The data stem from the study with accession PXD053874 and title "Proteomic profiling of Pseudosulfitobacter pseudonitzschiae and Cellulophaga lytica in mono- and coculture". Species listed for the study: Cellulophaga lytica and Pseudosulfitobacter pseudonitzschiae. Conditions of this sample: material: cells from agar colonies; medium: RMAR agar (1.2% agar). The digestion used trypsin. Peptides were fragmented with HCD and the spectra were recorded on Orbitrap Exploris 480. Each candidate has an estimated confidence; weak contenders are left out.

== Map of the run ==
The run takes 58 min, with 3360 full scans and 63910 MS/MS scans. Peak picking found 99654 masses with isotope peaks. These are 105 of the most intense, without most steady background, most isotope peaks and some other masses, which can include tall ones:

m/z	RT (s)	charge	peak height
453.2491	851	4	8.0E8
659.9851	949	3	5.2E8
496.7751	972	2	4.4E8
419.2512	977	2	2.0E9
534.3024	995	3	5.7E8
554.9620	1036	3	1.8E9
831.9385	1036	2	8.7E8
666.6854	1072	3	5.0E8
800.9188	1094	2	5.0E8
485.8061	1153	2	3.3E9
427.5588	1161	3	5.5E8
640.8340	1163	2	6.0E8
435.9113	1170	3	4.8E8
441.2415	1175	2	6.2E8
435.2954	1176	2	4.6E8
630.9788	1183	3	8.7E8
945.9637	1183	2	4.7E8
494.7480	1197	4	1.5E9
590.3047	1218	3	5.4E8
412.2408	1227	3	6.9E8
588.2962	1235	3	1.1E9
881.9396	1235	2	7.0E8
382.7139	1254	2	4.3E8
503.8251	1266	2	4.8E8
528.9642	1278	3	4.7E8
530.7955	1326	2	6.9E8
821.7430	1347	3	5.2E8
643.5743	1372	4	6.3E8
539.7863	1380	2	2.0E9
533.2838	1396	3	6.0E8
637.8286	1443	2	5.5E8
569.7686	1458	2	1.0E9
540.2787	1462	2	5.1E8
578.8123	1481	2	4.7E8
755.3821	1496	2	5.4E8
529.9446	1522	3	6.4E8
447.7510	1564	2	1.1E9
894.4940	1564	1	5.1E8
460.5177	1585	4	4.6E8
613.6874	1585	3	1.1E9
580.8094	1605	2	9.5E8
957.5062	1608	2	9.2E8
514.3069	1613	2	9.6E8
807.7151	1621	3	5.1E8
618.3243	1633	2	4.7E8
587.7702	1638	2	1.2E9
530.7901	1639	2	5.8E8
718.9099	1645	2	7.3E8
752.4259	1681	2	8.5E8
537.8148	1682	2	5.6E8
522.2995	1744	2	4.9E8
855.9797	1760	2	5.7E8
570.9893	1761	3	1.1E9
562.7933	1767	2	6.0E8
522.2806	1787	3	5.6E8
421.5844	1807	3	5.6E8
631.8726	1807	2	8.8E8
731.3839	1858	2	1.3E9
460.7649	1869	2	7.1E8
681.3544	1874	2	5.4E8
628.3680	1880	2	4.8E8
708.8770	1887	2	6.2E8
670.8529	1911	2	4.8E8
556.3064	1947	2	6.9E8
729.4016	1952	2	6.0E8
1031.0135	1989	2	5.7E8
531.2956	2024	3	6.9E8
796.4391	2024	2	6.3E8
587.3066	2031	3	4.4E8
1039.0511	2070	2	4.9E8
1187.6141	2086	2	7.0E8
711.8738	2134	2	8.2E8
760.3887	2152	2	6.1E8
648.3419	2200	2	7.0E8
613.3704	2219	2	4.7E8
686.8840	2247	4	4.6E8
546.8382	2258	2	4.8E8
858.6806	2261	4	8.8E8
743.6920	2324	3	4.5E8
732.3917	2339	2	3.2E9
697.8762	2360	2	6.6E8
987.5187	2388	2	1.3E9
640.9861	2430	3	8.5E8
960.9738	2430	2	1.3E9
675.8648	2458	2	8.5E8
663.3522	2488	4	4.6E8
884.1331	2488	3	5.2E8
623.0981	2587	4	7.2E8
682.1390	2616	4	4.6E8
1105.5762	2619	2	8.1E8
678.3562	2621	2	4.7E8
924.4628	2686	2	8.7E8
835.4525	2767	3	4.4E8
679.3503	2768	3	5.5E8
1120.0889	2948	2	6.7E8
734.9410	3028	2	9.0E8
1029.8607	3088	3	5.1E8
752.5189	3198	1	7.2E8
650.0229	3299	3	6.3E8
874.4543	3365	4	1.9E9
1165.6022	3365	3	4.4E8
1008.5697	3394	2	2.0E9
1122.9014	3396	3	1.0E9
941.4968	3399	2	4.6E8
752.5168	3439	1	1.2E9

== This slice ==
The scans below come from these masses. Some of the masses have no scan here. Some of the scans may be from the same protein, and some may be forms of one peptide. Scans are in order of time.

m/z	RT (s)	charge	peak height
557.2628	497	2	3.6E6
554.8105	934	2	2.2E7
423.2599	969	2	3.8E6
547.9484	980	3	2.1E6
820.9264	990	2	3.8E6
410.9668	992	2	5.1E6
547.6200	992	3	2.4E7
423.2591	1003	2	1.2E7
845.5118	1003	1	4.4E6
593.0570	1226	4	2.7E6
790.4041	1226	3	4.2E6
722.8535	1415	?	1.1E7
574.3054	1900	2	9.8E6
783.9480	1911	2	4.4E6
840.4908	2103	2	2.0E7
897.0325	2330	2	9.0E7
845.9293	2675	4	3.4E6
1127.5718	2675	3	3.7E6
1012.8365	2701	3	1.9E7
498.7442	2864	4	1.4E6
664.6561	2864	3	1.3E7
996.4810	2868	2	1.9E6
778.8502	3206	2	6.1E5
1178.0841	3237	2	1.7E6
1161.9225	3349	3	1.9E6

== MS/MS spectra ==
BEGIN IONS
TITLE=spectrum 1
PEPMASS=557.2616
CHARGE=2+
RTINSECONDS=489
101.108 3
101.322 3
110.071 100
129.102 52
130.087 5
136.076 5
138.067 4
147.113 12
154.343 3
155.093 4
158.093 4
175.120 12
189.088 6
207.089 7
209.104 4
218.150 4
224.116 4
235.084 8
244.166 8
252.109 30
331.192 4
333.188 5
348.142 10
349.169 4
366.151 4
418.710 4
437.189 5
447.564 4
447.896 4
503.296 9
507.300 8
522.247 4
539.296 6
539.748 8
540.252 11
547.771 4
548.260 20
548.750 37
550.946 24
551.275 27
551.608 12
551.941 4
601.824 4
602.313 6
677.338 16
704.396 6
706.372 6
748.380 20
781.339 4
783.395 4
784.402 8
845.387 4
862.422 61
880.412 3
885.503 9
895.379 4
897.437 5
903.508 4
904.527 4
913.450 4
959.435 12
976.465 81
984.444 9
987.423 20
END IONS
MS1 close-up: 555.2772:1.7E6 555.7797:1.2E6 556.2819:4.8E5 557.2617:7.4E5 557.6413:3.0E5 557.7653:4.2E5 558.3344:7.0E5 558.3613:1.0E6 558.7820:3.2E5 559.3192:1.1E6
Candidates, best first:
#1 HNNAC[+71.0371]GLASR | 0.90
Ion assignments:
ion	m/z
imm(H)	110.071
y9	976.465
y8	862.422
precursor-NH3^2+	548.750
b2	252.109
precursor-H2O^2+	548.260
y7	748.380
y6	677.338
y1	175.120
y9-NH3	959.435
b3-H2O	348.142
y5	503.296
b2-NH3	235.084
y3	333.188
b4	437.189
b7	781.339
y1-NH3	158.093
a2	224.116
y8-NH3	845.387
b3	366.151

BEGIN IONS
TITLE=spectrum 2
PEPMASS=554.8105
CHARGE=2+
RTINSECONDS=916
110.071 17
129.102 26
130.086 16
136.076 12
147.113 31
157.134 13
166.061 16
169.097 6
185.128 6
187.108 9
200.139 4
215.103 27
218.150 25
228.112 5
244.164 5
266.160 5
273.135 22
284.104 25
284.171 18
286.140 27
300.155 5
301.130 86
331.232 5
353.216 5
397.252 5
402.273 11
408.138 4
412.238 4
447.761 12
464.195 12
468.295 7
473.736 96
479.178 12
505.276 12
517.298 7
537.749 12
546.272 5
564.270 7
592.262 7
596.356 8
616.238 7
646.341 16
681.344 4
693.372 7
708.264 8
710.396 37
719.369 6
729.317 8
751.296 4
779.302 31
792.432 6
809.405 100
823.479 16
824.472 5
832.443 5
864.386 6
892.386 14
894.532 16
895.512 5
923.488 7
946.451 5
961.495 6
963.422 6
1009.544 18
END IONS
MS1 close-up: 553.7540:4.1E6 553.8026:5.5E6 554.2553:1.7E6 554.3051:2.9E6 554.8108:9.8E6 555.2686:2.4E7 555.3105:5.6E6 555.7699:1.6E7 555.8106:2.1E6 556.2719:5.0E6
Candidates, best first:
#1 VDALNQAIHK | 0.99
Ion assignments:
ion	m/z
y6	710.396
y1	147.113
b2	215.103
b3	286.140
y1-H2O	129.102
y9	1009.544
y2	284.171
imm(H)	110.071
y1-NH3	130.086
y7	823.479
y8^2+	447.761
y9^2+	505.276
a2	187.108
y5	596.356
y4	468.295
y6-NH3	693.372
y2-H2O	266.160
y3	397.252
internal DAL	300.155
Likely also present: YHYEDAIAK (2+, m/z 555.27): y2 218.150, b2 301.130, y3 331.232, y4 402.273, b3 464.195, y5 517.298, y6 646.341, b5 708.264, b6 779.302, y7 809.405, b7 892.386, b8 963.422

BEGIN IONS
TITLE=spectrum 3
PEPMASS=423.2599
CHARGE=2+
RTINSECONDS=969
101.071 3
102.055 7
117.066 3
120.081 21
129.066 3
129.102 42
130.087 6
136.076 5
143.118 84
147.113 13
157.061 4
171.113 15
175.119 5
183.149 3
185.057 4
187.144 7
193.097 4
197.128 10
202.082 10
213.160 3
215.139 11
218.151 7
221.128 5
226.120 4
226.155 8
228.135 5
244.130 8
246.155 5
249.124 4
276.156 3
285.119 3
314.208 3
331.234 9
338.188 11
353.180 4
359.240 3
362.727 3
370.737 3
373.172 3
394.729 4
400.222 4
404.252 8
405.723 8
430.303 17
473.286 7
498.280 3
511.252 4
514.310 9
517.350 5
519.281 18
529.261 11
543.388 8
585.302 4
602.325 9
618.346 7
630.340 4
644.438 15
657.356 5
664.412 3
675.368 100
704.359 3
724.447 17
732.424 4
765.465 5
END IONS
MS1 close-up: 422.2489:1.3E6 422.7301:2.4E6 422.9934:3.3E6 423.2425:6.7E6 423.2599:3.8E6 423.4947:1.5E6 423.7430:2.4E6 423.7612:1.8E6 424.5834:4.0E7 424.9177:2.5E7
Candidates, best first:
#1 SNTIVLAK | 0.99
Ion assignments:
ion	m/z
y1-H2O	129.102
y4	430.303
y6	644.438
y1	147.113
b2	202.082
y3	331.234
y5	543.388
y2	218.151
y1-NH3	130.087
b2-NH3	185.057
y7-H2O^2+	370.737
b3-H2O	285.119
y3-NH3	314.208

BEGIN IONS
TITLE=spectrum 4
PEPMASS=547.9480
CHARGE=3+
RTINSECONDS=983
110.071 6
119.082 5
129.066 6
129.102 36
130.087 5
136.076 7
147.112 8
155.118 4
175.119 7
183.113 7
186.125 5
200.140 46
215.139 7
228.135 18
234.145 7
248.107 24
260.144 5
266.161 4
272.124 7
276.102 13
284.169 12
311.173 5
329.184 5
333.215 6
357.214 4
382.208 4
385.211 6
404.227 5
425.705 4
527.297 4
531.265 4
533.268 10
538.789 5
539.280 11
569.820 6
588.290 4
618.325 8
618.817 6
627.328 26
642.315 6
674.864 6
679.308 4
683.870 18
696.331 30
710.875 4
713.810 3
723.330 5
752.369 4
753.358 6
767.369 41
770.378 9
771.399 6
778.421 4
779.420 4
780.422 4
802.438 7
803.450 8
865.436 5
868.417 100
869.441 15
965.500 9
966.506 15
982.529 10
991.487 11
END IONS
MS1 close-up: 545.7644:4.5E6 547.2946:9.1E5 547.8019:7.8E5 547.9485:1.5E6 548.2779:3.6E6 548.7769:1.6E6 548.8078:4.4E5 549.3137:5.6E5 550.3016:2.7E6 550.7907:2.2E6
Candidates, best first:
#1 TC[+71.0371]LN[+0.9840]GVLVQDKDHK | 0.90
Ion assignments:
ion	m/z
y1-H2O	129.102
y11^2+	627.328
a2	248.107
y12^2+	683.870
y7	869.441
b2	276.102
y2	284.169
y8	982.529
y8-NH3	965.500
y6	770.378
y1	147.112
y11-H2O^2+	618.325
internal N[+0.9840]GV	272.124
y10^2+	569.820
y6-NH3	753.358
imm(H)	110.071
y11-NH3^2+	618.817
y5	642.315
y12-H2O^2+	674.864
y1-NH3	130.087
y2-H2O	266.161
y6-H2O	752.369
y4	527.297

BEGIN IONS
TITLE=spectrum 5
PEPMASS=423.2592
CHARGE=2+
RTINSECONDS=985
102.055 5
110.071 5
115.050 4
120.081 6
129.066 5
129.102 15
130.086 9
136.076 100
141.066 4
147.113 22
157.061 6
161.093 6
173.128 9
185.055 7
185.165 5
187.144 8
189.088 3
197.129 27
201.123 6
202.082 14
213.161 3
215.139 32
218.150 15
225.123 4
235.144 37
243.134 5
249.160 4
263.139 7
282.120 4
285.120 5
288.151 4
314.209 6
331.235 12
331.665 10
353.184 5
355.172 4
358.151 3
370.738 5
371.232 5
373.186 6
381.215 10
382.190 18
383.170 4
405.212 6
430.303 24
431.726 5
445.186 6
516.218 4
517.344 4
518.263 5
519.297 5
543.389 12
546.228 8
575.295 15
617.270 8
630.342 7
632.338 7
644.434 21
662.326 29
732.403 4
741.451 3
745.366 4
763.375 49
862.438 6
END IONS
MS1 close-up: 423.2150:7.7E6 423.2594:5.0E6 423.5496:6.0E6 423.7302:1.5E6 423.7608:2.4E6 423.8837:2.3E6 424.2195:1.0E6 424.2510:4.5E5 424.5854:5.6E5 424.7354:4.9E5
Same precursor as scan 3 and at about the same time. The peaks in common include scan 3's b2, y1, y2, y3, y4, y5 and y6.
Candidates, best first:
#1 SNTIVLAK | 0.99
Ion assignments:
ion	m/z
y4	430.303
y1	147.113
y6	644.434
y1-H2O	129.102
y2	218.150
b2	202.082
y3	331.235
y5	543.389
y1-NH3	130.086
b2-NH3	185.055
y2-NH3	201.123
y3-NH3	314.209
y7-H2O^2+	370.738
b3-H2O	285.120
y7-NH3^2+	371.232
y7-NH3	741.451
Likely also present: ELYVTSGHYAK (3+, m/z 423.21): b2 243.134, y3 381.215, y5 575.295, y6 662.326, y7 763.375, y8 862.438

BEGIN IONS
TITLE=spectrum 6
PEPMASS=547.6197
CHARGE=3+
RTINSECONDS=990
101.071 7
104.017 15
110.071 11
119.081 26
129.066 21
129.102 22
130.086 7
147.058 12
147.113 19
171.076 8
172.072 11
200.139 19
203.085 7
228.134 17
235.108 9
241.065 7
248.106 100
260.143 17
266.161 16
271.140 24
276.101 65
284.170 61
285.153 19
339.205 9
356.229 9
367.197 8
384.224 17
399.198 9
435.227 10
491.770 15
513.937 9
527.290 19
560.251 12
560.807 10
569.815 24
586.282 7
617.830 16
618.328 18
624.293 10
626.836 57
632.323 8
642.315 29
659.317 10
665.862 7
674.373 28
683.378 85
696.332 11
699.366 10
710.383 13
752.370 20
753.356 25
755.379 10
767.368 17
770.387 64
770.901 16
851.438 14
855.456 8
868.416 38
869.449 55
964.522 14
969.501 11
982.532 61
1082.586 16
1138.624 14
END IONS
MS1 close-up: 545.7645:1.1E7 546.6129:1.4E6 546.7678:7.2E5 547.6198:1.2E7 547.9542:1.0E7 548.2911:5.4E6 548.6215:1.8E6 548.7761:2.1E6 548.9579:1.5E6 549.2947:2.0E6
Against scan 4, the neutral mass is about 0.98 Da lighter. Recurring here: scan 4's b2, y1, y2, y4, y5, y7, y8 and y10^2+. Moved by the same mass, divided by the ion's charge: that scan's y11^2+ to 626.836, y12^2+ to 683.378.
Candidates, best first:
#1 TC[+71.0371]LNGVLVQDKDHK | 0.90
Ion assignments:
ion	m/z
a2	248.106
y12^2+	683.378
b2	276.101
y2	284.170
y8	982.532
y11^2+	626.836
y7	869.449
y5	642.315
y12-H2O^2+	674.373
y6-NH3	753.356
internal NGV	271.140
y10^2+	569.815
y1-H2O	129.102
y6-H2O	752.370
y4	527.290
internal LN-CO	200.139
y1	147.113
internal LNG	285.153
y11-NH3^2+	618.328
internal LNGV	384.224
internal LN	228.134
y2-H2O	266.161
y11-H2O^2+	617.830
y8^2+	491.770
y10	1138.624
y8-H2O	964.522
y7-H2O	851.438
b5	560.251
internal NG	172.072
imm(H)	110.071
b6	659.317
y10-H2O^2+	560.807
y7^2+	435.227
b7-NH3	755.379
y13^3+	513.937
y3	399.198
y1-NH3	130.086
imm(Q)	101.071

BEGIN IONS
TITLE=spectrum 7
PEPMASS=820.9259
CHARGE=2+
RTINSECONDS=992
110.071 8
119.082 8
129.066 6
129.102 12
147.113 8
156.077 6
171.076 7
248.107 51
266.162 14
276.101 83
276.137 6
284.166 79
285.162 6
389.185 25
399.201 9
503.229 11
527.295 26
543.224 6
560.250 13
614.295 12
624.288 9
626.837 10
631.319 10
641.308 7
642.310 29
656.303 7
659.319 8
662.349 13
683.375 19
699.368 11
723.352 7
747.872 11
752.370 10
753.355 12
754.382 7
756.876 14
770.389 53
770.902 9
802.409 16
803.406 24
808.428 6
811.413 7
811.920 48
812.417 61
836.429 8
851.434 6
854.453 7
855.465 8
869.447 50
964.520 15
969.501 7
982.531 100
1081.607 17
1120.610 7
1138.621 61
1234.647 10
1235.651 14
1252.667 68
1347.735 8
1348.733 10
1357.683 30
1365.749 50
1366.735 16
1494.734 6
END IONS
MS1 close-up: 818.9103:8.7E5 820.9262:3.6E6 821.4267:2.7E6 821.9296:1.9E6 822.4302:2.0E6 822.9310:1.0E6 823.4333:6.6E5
The same neutral mass as scan 6, at another charge and at about the same time. Shared peaks include scan 6's y1, y3, y4, y7, y8, y10, y11^2+ and y12^2+.
Candidates, best first:
#1 TC[+71.0371]LNGVLVQDKDHK | 0.90
Ion assignments:
ion	m/z
y8	982.531
b2	276.101
y11	1252.667
precursor-NH3^2+	812.417
y10	1138.621
a2	248.107
y7	869.447
y12	1365.749
precursor-H2O^2+	811.920
b12	1357.683
y4	527.295
b3	389.185
y12^2+	683.375
y9	1081.607
y8-H2O	964.520
y2-H2O	266.162
y11-H2O isotope	1235.651
b5	560.250
y1-H2O	129.102
y6-NH3	753.355
b4	503.229
b13^2+	747.872
y11-H2O	1234.647
y6-H2O	752.370
y12-NH3	1348.733
y11^2+	626.837
a6	631.319
y3	399.201
b6	659.319
y1	147.113
y12-H2O	1347.735
imm(H)	110.071
b6-H2O	641.308
y10-H2O	1120.610
y7-H2O	851.434
b13	1494.734
b5-NH3	543.224

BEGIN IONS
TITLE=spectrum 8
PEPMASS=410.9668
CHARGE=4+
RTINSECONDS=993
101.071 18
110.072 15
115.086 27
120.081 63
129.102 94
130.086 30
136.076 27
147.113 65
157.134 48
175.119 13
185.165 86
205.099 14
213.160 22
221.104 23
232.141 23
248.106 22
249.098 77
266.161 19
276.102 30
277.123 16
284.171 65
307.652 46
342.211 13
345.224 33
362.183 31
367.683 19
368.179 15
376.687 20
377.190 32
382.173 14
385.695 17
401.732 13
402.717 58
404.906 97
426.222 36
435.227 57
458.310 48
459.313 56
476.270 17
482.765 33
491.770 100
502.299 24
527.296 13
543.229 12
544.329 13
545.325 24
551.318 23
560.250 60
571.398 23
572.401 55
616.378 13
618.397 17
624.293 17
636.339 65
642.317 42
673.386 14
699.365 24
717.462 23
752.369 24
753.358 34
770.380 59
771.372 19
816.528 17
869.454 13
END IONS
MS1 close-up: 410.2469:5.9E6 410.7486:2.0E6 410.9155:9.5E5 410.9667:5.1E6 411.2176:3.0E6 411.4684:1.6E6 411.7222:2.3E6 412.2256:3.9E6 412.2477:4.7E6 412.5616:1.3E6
Same neutral mass as scan 6, in a different charge state and at about the same time. The peaks in common include that scan's b5, y1, y2, y4, y5, y7, y7^2+ and y8^2+.
Candidates, best first:
#1 TC[+71.0371]LNGVLVQDKDHK | 0.90
Ion assignments:
ion	m/z
y8^2+	491.770
y1-H2O	129.102
y1	147.113
y2	284.171
b5	560.250
y6	770.380
y7^2+	435.227
y5	642.317
y7-H2O^2+	426.222
y6-NH3	753.358
y8-H2O^2+	482.765
b2	276.102
y1-NH3	130.086
y6-H2O	752.369
a2	248.106
y6-H2O^2+	376.687
y2-H2O	266.161
imm(Q)	101.071
y6^2+	385.695
imm(H)	110.072
y3-NH3	382.173
y4	527.296
y7	869.454
b5-NH3	543.229

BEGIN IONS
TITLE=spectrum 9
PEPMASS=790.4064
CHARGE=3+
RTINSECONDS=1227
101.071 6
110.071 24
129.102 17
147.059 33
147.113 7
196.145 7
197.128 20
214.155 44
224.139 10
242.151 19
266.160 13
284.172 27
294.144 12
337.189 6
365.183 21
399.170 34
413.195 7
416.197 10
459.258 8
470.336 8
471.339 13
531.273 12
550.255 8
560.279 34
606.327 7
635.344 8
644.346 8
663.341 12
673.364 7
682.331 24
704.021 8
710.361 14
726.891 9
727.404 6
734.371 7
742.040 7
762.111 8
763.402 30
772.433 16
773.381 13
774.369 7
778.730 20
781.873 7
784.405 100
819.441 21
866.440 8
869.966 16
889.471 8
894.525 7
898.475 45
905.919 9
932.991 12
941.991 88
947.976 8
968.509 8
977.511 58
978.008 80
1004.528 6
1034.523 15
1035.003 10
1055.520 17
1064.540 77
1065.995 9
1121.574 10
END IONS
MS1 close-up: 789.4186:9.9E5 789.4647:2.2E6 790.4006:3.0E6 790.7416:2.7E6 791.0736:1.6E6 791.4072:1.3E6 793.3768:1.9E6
Candidates, best first:
#1 QLC[+71.0371]ASGTGQTSRVDALNQAIHK | 0.90
Ion assignments:
ion	m/z
precursor-H2O^3+	784.405
y18^2+	941.991
y19^2+ isotope	978.008
y20^2+	1064.540
y19^2+	977.511
y17^2+	898.475
a2	214.155
b3-NH3	399.170
y2	284.172
imm(H)	110.071
y15^2+	819.441
b2	242.151
y1-H2O	129.102
y20-H2O^2+	1055.520
y16^2+	869.966
b20-H2O^2+	1034.523
y2-H2O	266.160
y18-H2O^2+	932.991
b2-H2O	224.139
b20-NH3^2+	1035.003
b3	416.197
y19-H2O^2+	968.509
y17-H2O^2+	889.471
y8	894.525
y1	147.113
a1	101.071

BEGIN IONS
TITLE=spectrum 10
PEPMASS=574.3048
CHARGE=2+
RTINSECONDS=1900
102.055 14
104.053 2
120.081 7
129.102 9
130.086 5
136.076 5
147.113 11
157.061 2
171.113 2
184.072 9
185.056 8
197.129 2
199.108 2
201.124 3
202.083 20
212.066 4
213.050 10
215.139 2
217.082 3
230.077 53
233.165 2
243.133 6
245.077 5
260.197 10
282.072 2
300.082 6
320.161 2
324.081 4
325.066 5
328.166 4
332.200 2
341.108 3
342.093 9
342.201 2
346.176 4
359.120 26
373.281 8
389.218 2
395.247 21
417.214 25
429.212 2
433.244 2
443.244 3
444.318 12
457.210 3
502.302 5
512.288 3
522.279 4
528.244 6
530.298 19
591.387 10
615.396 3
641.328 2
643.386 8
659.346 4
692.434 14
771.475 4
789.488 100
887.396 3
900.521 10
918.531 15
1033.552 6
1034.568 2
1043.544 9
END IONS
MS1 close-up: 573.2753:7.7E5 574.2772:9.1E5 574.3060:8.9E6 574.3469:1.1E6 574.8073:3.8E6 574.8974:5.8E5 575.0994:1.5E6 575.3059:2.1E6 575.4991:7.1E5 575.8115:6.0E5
Candidates, best first:
#1 NDEPTFAILK | 0.99
Ion assignments:
ion	m/z
y7	789.488
b2	230.077
b3	359.120
internal PTFA	417.214
y7^2+	395.247
a2	202.083
internal PTFAI	530.298
y8	918.531
y6	692.434
imm(E)	102.055
y4	444.318
y1	147.113
y2	260.197
b2-NH3	213.050
y8-H2O	900.521
y5	591.387
y1-H2O	129.102
b3-NH3	342.093
internal PTFAIL	643.386
y3	373.281
imm(F)	120.081
y9	1033.552
internal DE	245.077
y1-NH3	130.086
y7-H2O	771.475
internal PTF	346.176
b2-H2O	212.066
internal PTF-H2O	328.166
b3-H2O	341.108
internal DE-CO	217.082
internal TFA	320.161
internal PT	199.108
internal PT-CO	171.113
internal TFAI	433.244

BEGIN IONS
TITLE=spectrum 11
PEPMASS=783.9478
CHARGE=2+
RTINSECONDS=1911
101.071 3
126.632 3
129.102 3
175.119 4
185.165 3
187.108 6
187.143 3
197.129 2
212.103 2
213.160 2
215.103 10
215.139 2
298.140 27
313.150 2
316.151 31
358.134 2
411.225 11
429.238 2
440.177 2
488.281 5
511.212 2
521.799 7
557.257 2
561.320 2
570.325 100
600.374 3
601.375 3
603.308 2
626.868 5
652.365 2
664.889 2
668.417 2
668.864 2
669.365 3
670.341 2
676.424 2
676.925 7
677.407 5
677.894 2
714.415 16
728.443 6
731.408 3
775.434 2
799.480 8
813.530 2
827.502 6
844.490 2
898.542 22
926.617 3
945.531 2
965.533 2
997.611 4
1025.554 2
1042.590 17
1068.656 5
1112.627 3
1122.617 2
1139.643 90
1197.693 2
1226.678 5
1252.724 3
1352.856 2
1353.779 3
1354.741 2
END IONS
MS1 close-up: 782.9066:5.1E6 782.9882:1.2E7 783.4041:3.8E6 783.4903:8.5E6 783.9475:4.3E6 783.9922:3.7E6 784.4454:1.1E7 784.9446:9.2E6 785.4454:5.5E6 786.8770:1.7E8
Candidates, best first:
#1 LVQNDVALPETLVR | 0.90
Ion assignments:
ion	m/z
y8	898.542
y6	714.415
y7	827.502
y11	1226.678
y9	997.611
y1	175.119
y10	1112.627
a2	185.165
imm(Q)	101.071
b6	669.365
y12-H2O^2+	668.864
b2	213.160
y12	1354.741
precursor-NH3^2+	775.434

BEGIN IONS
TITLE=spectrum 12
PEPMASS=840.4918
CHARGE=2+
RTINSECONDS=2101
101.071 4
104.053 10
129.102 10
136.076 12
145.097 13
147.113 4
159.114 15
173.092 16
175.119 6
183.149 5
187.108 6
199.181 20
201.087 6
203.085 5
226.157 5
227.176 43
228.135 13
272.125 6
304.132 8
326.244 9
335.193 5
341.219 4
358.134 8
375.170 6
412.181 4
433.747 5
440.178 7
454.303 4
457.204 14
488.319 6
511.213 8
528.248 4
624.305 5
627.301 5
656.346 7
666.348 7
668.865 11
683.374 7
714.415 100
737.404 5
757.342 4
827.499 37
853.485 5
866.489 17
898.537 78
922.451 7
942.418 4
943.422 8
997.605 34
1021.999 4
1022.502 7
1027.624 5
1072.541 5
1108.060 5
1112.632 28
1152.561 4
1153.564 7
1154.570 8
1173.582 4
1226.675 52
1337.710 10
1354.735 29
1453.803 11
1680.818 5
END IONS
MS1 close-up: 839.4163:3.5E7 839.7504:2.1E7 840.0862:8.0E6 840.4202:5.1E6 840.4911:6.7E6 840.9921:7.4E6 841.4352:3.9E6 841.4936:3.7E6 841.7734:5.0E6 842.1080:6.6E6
Against scan 11, this peptide measures about 113.09 Da heavier. Shared peaks include scan 11's y1, y6, y7, y8, y9, y10, y11 and y12. Moved by the same mass: that scan's b2 to 326.244 (b3 here).
Candidates, best first:
#1 ILVQNDVALPETLVR | 0.99
Ion assignments:
ion	m/z
y6	714.415
y8	898.537
y11	1226.675
b2	227.176
y7	827.499
y9	997.605
y12	1354.735
y10	1112.632
a2	199.181
internal VQND	457.204
internal VQ	228.135
y12-H2O^2+	668.865
y13	1453.803
y12-NH3	1337.710
b3	326.244
internal QND	358.134
b6-NH3	666.348
b6	683.374
y1	175.119
y4	488.319
b8	853.485
b4	454.303
internal LVQ	341.219
imm(Q)	101.071

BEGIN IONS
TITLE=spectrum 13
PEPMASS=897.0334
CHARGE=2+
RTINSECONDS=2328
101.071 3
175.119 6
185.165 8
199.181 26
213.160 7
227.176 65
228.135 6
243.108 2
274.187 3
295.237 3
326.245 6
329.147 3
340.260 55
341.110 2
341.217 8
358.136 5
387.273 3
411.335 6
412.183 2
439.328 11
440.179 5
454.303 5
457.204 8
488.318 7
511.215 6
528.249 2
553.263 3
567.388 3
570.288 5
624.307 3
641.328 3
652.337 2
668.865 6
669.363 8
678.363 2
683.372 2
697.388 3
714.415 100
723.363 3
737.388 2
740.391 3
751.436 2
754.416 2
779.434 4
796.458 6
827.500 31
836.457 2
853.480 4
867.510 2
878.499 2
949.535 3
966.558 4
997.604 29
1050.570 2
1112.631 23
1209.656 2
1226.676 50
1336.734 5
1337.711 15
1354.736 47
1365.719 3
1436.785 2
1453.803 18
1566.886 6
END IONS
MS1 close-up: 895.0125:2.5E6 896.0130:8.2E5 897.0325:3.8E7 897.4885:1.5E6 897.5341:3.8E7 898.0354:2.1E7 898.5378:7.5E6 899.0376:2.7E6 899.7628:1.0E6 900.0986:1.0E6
Relative to scan 12, this peptide measures about 113.08 Da heavier. The peaks in common include scan 12's y4, y6, y7, y9, y10, y11, y12 and y13. Shifted by that mass: that scan's b3 to 439.328 (b4 here), b4 to 567.388 (b5 here), b6 to 796.458 (b7 here), b8 to 966.558 (b9 here).
Candidates, best first:
#1 IILVQNDVALPETLVR | 0.99
Ion assignments:
ion	m/z
y6	714.415
b2	227.176
b3	340.260
y11	1226.676
y12	1354.736
y7	827.500
y9	997.604
a2	199.181
y10	1112.631
y13	1453.803
y12-NH3	1337.711
b4	439.328
internal VQND	457.204
internal LVQ	341.217
internal LV-CO	185.165
y12-NH3^2+	669.363
y4	488.318
internal LV	213.160
y14	1566.886
internal VQ	228.135
y12-H2O^2+	668.865
a4	411.335
internal ILV	326.245
b7	796.458
y1	175.119
internal QND	358.136
y12-H2O	1336.734
internal ILVQ	454.303
b9	966.558
b7-NH3	779.434
y3	387.273
imm(Q)	101.071
y6-NH3	697.388
y2	274.187
internal NDV	329.147
b5	567.388
b9-NH3	949.535
internal QN	243.108
y11-NH3	1209.656
y13-NH3	1436.785
b8-NH3	878.499

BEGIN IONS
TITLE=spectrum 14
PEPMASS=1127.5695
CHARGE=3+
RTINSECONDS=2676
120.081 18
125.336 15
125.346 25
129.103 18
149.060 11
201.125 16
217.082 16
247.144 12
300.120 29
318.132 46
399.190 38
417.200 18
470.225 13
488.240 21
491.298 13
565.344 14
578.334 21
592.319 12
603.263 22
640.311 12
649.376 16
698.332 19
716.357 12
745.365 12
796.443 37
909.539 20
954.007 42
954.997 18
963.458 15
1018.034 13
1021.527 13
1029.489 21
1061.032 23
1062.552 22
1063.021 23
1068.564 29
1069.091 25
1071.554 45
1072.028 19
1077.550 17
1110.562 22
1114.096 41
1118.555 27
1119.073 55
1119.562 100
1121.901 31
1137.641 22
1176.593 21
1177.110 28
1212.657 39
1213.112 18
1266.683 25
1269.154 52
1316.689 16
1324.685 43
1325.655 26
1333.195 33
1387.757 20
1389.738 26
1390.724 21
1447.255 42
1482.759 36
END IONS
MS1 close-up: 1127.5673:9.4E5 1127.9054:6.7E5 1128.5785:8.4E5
Candidates, best first:
#1 TDTVADLQNATDTKPTAEEIEDLIFASKLCK | 0.90
Ion assignments:
ion	m/z
y23^2+	1269.154
b3	318.132
y24-NH3^2+	1324.685
y26^2+	1447.255
y17^2+	954.007
b4-H2O	399.190
y7	796.443
y27^2+	1482.759
y24^2+	1333.195
precursor-NH3^3+	1121.901
b3-H2O	300.120
y19^2+	1068.564
y25^2+	1389.738
y11	1266.683
y10	1137.641
b6	603.263
b5	488.240
y5	578.334
b10	1029.489
y21^2+	1176.593
y8	909.539
b7-H2O	698.332
imm(F)	120.081
y1-H2O	129.103
b4	417.200
y6	649.376
b2	217.082
internal TV	201.125
y18^2+	1018.034
b5-H2O	470.225
y4	491.298
b7	716.357

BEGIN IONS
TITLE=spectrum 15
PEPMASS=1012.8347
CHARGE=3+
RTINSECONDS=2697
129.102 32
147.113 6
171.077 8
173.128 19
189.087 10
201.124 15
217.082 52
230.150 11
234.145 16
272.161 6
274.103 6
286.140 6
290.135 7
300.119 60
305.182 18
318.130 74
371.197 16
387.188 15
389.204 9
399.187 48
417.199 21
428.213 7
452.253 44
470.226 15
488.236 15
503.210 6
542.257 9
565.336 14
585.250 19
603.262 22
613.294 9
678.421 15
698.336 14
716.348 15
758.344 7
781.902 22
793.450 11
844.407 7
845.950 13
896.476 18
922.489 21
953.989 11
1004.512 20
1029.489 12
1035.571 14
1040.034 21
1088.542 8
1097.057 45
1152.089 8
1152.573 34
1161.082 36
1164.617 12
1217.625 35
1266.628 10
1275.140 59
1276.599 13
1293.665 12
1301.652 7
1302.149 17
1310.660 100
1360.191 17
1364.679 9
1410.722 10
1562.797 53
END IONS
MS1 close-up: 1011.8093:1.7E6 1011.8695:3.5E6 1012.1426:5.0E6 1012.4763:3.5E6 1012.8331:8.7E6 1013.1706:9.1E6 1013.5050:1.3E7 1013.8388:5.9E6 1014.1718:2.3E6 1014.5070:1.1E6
Compared with scan 14, the neutral mass is about 344.20 Da lighter. The peaks in common include that scan's b2, b3, b4, b5, b6, b7 and b10. Shifted by that mass, divided by the ion's charge: scan 14's y8 to 565.336 (y5 here), y10 to 793.450 (y7 here), y11 to 922.489 (y8 here), y17^2+ to 781.902 (y14^2+ here), y18^2+ to 845.950 (y15^2+ here).
Candidates, best first:
#1 TDTVADLQNATDTKPTAEEIEDLIFASK | 0.99
Ion assignments:
ion	m/z
y24^2+	1310.660
b3	318.130
b3-H2O	300.119
y23^2+	1275.140
y14	1562.797
b2	217.082
b4-H2O	399.187
y20^2+	1097.057
y4	452.253
y21^2+	1161.082
y22^2+	1217.625
y21-NH3^2+	1152.573
y1-H2O	129.102
b6	603.262
y14^2+	781.902
y19^2+	1040.034
y8	922.489
b4	417.199
y18^2+	1004.512
internal TV-CO	173.128
b6-H2O	585.250
y3	305.182
y16^2+	896.476
y25^2+	1360.191
y24-NH3^2+	1302.149
y2	234.145
y6	678.421
internal TV	201.124
internal DTVA	387.188
b5-H2O	470.226
b5	488.236
b7	716.348
b7-H2O	698.336
y9	1035.571
y5	565.336
y15^2+	845.950
y10	1164.617
y11	1293.665
b10	1029.489
y17^2+	953.989
y7	793.450
internal TK	230.150
a2	189.087
y26^2+	1410.722
y23-NH3^2+	1266.628
a4	389.204
y20-NH3^2+	1088.542
b8	844.407
y24-H2O^2+	1301.652
internal ADLQ	428.213
a3	290.135
internal TVA	272.161
internal VAD	286.140
y1	147.113

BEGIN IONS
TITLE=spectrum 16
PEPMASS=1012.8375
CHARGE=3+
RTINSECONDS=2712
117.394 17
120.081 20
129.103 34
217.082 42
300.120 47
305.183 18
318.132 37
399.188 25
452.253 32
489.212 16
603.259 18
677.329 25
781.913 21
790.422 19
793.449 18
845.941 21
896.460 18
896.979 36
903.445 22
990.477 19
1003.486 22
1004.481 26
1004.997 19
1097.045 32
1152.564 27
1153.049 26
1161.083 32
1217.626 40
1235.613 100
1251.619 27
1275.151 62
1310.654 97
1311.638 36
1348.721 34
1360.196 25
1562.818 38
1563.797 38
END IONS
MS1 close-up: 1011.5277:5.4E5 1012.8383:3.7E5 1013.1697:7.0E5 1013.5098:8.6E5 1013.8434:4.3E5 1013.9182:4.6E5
Same precursor as scan 15 and at about the same time. Shared peaks include scan 15's y15^2+, y16^2+, y20^2+, y21^2+, y22^2+, y23^2+, y24^2+ and y25^2+.
Candidates, best first:
#1 TDTVADLQNATDTKPTAEEIEDLIFASK | 0.90
Ion assignments:
ion	m/z
y24^2+	1310.654
y23^2+	1275.151
b3-H2O	300.120
b2	217.082
y22^2+	1217.626
y14	1562.818
b3	318.132
y1-H2O	129.103
y4	452.253
y20^2+	1097.045
y21^2+	1161.083
y21-NH3^2+	1152.564
b4-H2O	399.188
y25^2+	1360.196
y15^2+	845.941
y14^2+	781.913
imm(F)	120.081
b6	603.259
y16^2+	896.460
y7	793.449
y3	305.183

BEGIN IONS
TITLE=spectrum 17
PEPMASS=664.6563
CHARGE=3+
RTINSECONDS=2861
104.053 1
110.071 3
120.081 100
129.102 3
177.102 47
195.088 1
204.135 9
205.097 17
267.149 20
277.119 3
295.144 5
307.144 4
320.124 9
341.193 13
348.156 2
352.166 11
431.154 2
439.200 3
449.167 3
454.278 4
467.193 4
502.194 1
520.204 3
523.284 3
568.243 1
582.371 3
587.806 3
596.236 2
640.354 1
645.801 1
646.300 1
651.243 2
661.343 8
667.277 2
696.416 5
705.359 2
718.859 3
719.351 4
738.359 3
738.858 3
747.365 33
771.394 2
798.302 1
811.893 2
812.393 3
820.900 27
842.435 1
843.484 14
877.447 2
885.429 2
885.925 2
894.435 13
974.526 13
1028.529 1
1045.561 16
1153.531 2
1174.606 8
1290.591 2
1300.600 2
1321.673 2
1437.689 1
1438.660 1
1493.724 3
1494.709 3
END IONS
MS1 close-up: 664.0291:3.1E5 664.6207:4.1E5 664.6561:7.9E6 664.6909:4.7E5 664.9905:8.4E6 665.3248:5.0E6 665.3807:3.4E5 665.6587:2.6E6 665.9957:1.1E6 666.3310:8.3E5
Candidates, best first:
#1 GFFFGDFEAMFNKLHGK | 0.99
Ion assignments:
ion	m/z
imm(F)	120.081
a2	177.102
y13^2+	747.365
y14^2+	820.900
internal FF-CO	267.149
b2	205.097
y9	1045.561
y7	843.484
y15^2+	894.435
y8	974.526
y3	341.193
b3	352.166
y2	204.135
internal FGD	320.124
y11^2+	661.343
y10	1174.606
y6	696.416
internal FF	295.144
y4	454.278
internal FFGD	467.193
y14-NH3^2+	812.393
y12^2+	718.859
y13-NH3^2+	738.858
internal FE	277.119
y13-H2O^2+	738.359
y13	1493.724
y5	582.371
internal GDFE	449.167
y9^2+	523.284
imm(H)	110.071
y1-H2O	129.102
y10^2+	587.806
y14-H2O^2+	811.893
y15-H2O^2+ isotope	885.925
y11	1321.673
internal FEA	348.156
y15-H2O^2+	885.429
internal HG	195.088
imm(M)	104.053
y9-NH3	1028.529

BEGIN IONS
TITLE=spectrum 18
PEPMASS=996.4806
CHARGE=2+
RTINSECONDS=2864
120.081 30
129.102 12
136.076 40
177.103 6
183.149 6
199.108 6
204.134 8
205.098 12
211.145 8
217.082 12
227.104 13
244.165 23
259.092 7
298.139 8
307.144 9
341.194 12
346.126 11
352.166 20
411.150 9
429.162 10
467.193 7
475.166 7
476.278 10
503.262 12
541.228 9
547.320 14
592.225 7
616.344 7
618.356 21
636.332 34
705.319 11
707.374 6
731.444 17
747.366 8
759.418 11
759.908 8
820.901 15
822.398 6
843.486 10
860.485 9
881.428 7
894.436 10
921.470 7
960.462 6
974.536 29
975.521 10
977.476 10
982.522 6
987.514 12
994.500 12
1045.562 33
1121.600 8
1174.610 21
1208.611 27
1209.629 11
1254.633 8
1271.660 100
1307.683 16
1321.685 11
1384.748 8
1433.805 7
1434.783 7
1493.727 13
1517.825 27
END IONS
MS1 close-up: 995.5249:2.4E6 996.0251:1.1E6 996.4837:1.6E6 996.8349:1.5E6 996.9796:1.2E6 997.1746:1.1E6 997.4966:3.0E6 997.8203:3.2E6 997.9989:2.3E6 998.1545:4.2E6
Same neutral mass as scan 17, in a different charge state and at about the same time. Recurring here: scan 17's y8, y9, y10, y11, y13, y13^2+, y14^2+ and y15^2+.
Candidates, best first:
#1 GFFFGDFEAMFNKLHGK | 0.99
Ion assignments:
ion	m/z
y9	1045.562
imm(F)	120.081
y8	974.536
y10	1174.610
b3	352.166
y14^2+	820.901
y13	1493.727
y1-H2O	129.102
y3	341.194
b2	205.098
y11	1321.685
y7	843.486
y15^2+	894.436
y13^2+	747.366
y2	204.134
internal FFGD	467.193
a2	177.103

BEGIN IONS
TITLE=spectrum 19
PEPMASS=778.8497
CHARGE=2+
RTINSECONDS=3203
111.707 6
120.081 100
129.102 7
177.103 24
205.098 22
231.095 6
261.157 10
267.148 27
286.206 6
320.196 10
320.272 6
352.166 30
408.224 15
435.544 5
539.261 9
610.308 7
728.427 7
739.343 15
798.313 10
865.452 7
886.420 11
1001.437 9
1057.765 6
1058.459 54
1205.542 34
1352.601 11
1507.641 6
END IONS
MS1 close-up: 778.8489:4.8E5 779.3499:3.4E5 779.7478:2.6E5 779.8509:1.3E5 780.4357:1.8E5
Compared with scan 18, this peptide measures about 435.26 Da lighter. Shared peaks include scan 18's b2 and b3. Shifted by that mass: scan 18's y7 to 408.224 (y3 here), y8 to 539.261 (y4 here), y9 to 610.308 (y5 here), y10 to 739.343 (y6 here), y11 to 886.420 (y7 here).
Candidates, best first:
#1 GFFFGDFEAMFNK | 0.99
Ion assignments:
ion	m/z
imm(F)	120.081
y9	1058.459
y10	1205.542
b3	352.166
a2	177.103
b2	205.098
y6	739.343
y3	408.224
y7	886.420
y11	1352.601
y2	261.157
y8	1001.437
y4	539.261
y5	610.308
y1-H2O	129.102

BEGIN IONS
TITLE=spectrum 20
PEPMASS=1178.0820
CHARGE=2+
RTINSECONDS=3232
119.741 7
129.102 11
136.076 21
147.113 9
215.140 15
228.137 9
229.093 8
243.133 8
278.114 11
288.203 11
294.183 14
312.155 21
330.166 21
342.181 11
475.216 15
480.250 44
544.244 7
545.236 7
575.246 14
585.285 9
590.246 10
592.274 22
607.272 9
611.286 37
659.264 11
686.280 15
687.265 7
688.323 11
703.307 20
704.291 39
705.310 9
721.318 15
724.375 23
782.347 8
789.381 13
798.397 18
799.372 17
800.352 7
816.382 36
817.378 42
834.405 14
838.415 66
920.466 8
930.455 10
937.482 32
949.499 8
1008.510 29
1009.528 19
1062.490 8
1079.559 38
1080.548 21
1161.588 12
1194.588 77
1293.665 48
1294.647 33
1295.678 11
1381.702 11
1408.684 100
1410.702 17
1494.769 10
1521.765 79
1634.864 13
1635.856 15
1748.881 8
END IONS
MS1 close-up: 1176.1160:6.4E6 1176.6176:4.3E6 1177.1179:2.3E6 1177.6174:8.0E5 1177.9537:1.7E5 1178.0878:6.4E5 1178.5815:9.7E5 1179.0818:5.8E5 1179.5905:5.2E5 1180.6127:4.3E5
Candidates, best first:
#1 ELSYNNLLDVDAAVNLMGEFK | 0.99
Ion assignments:
ion	m/z
y13	1408.684
y14	1521.765
y11	1194.588
y7	838.415
y12	1293.665
y4	480.250
b7-NH3	817.378
b6-NH3	704.291
y10	1079.559
y5	611.286
b7-H2O	816.382
y8	937.482
y9	1008.510
y6	724.375
imm(Y)	136.076
b3	330.166
b3-H2O	312.155
b6-H2O	703.307
a2	215.140
b4-H2O	475.216
y15 isotope	1635.856
b6	721.318
b7	834.405
y2	294.183
y15	1634.864
b10	1161.588
y1-H2O	129.102
internal NNL	342.181
internal YN	278.114
b5-NH3	590.246
b8-NH3	930.455
internal NL	228.137
y1	147.113
b5	607.272
b2	243.133
y8-NH3	920.466
y16	1748.881
b9	1062.490
internal NN	229.093

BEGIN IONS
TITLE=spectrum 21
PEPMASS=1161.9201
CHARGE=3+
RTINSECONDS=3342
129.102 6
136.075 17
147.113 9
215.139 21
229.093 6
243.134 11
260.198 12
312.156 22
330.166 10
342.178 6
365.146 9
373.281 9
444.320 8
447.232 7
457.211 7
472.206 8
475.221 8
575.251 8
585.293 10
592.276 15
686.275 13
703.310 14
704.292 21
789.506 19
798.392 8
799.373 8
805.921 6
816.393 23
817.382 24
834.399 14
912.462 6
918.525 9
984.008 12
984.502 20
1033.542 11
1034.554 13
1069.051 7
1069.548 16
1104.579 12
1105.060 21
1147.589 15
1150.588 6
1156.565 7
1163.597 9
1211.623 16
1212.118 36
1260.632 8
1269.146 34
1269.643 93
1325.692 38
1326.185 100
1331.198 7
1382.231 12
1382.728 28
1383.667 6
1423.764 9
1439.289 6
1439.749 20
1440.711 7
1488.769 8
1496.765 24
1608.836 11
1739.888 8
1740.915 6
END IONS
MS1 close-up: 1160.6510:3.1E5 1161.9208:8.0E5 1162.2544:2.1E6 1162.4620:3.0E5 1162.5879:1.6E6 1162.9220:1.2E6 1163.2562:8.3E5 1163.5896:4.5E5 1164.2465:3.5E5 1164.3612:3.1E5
Compared with scan 20, the neutral mass is about 1128.59 Da heavier. The peaks in common include that scan's b2, b3, b7 and y1. Moved by the same mass: that scan's y4 to 1608.836 (y14 here), y5 to 1739.888 (y15 here).
Candidates, best first:
#1 ELSYNNLLDVDAAVNLMGEFKNDEPTFAILK | 0.98
Ion assignments:
ion	m/z
y24^2+ isotope	1326.185
y23^2+ isotope	1269.643
y24^2+	1325.692
y22^2+ isotope	1212.118
y23^2+	1269.146
y25^2+ isotope	1382.728
b7-NH3	817.382
b7-H2O	816.393
b3-H2O	312.156
b6-NH3	704.292
a2	215.139
y17^2+ isotope	984.502
imm(Y)	136.075
y22^2+	1211.623
y19^2+ isotope	1069.548
y10	1147.589
b6-H2O	703.310
b7	834.399
y9 isotope	1034.554
y25^2+	1382.231
y17^2+	984.008
y2	260.198
y20^2+	1104.579
y14	1608.836
y9	1033.542
b2	243.134
b3	330.166
y1	147.113
y3	373.281
internal SYN	365.146
y8	918.525
b4-H2O	475.221
y23-NH3^2+	1260.632
y4	444.320
y15	1739.888
y19^2+	1069.051
internal NN	229.093
y1-H2O	129.102
internal NNL	342.178

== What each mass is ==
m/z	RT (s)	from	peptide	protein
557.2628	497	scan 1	HNNAC[+71.0371]GLASR	purH
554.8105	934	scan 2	VDALNQAIHK	purH
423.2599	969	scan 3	SNTIVLAK	purH
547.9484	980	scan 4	TC[+71.0371]LN[+0.9840]GVLVQDKDHK	purH
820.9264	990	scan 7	TC[+71.0371]LNGVLVQDKDHK	purH
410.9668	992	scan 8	TC[+71.0371]LNGVLVQDKDHK	purH
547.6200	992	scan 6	TC[+71.0371]LNGVLVQDKDHK	purH
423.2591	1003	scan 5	SNTIVLAK	purH
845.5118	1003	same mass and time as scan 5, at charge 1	SNTIVLAK	purH
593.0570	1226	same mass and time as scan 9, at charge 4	QLC[+71.0371]ASGTGQTSRVDALNQAIHK	purH
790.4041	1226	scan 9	QLC[+71.0371]ASGTGQTSRVDALNQAIHK	purH
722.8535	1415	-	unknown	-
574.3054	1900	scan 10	NDEPTFAILK	purH
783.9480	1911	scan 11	LVQNDVALPETLVR	purH
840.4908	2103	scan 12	ILVQNDVALPETLVR	purH
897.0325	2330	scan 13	IILVQNDVALPETLVR	purH
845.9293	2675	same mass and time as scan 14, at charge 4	TDTVADLQNATDTKPTAEEIEDLIFASKLCK	purH
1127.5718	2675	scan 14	TDTVADLQNATDTKPTAEEIEDLIFASKLCK	purH
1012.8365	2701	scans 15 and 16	TDTVADLQNATDTKPTAEEIEDLIFASK	purH
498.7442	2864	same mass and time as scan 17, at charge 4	GFFFGDFEAMFNKLHGK	purH
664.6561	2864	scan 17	GFFFGDFEAMFNKLHGK	purH
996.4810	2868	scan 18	GFFFGDFEAMFNKLHGK	purH
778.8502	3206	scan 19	GFFFGDFEAMFNK	purH
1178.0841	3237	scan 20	ELSYNNLLDVDAAVNLMGEFK	purH
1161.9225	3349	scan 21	ELSYNNLLDVDAAVNLMGEFKNDEPTFAILK	purH

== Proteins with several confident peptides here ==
- Scans 1, 2, 3, 4, 5, 6, 7, 8, 9, 10, 11, 12, 13, 14, 15, 16, 17, 18, 19, 20 and 21: 15 peptides of Bifunctional purine biosynthesis protein PurH (purH, F0RCD0). These scans cover residues 224-281, 346-406, 410-417 and 420-441 of its 510 residues.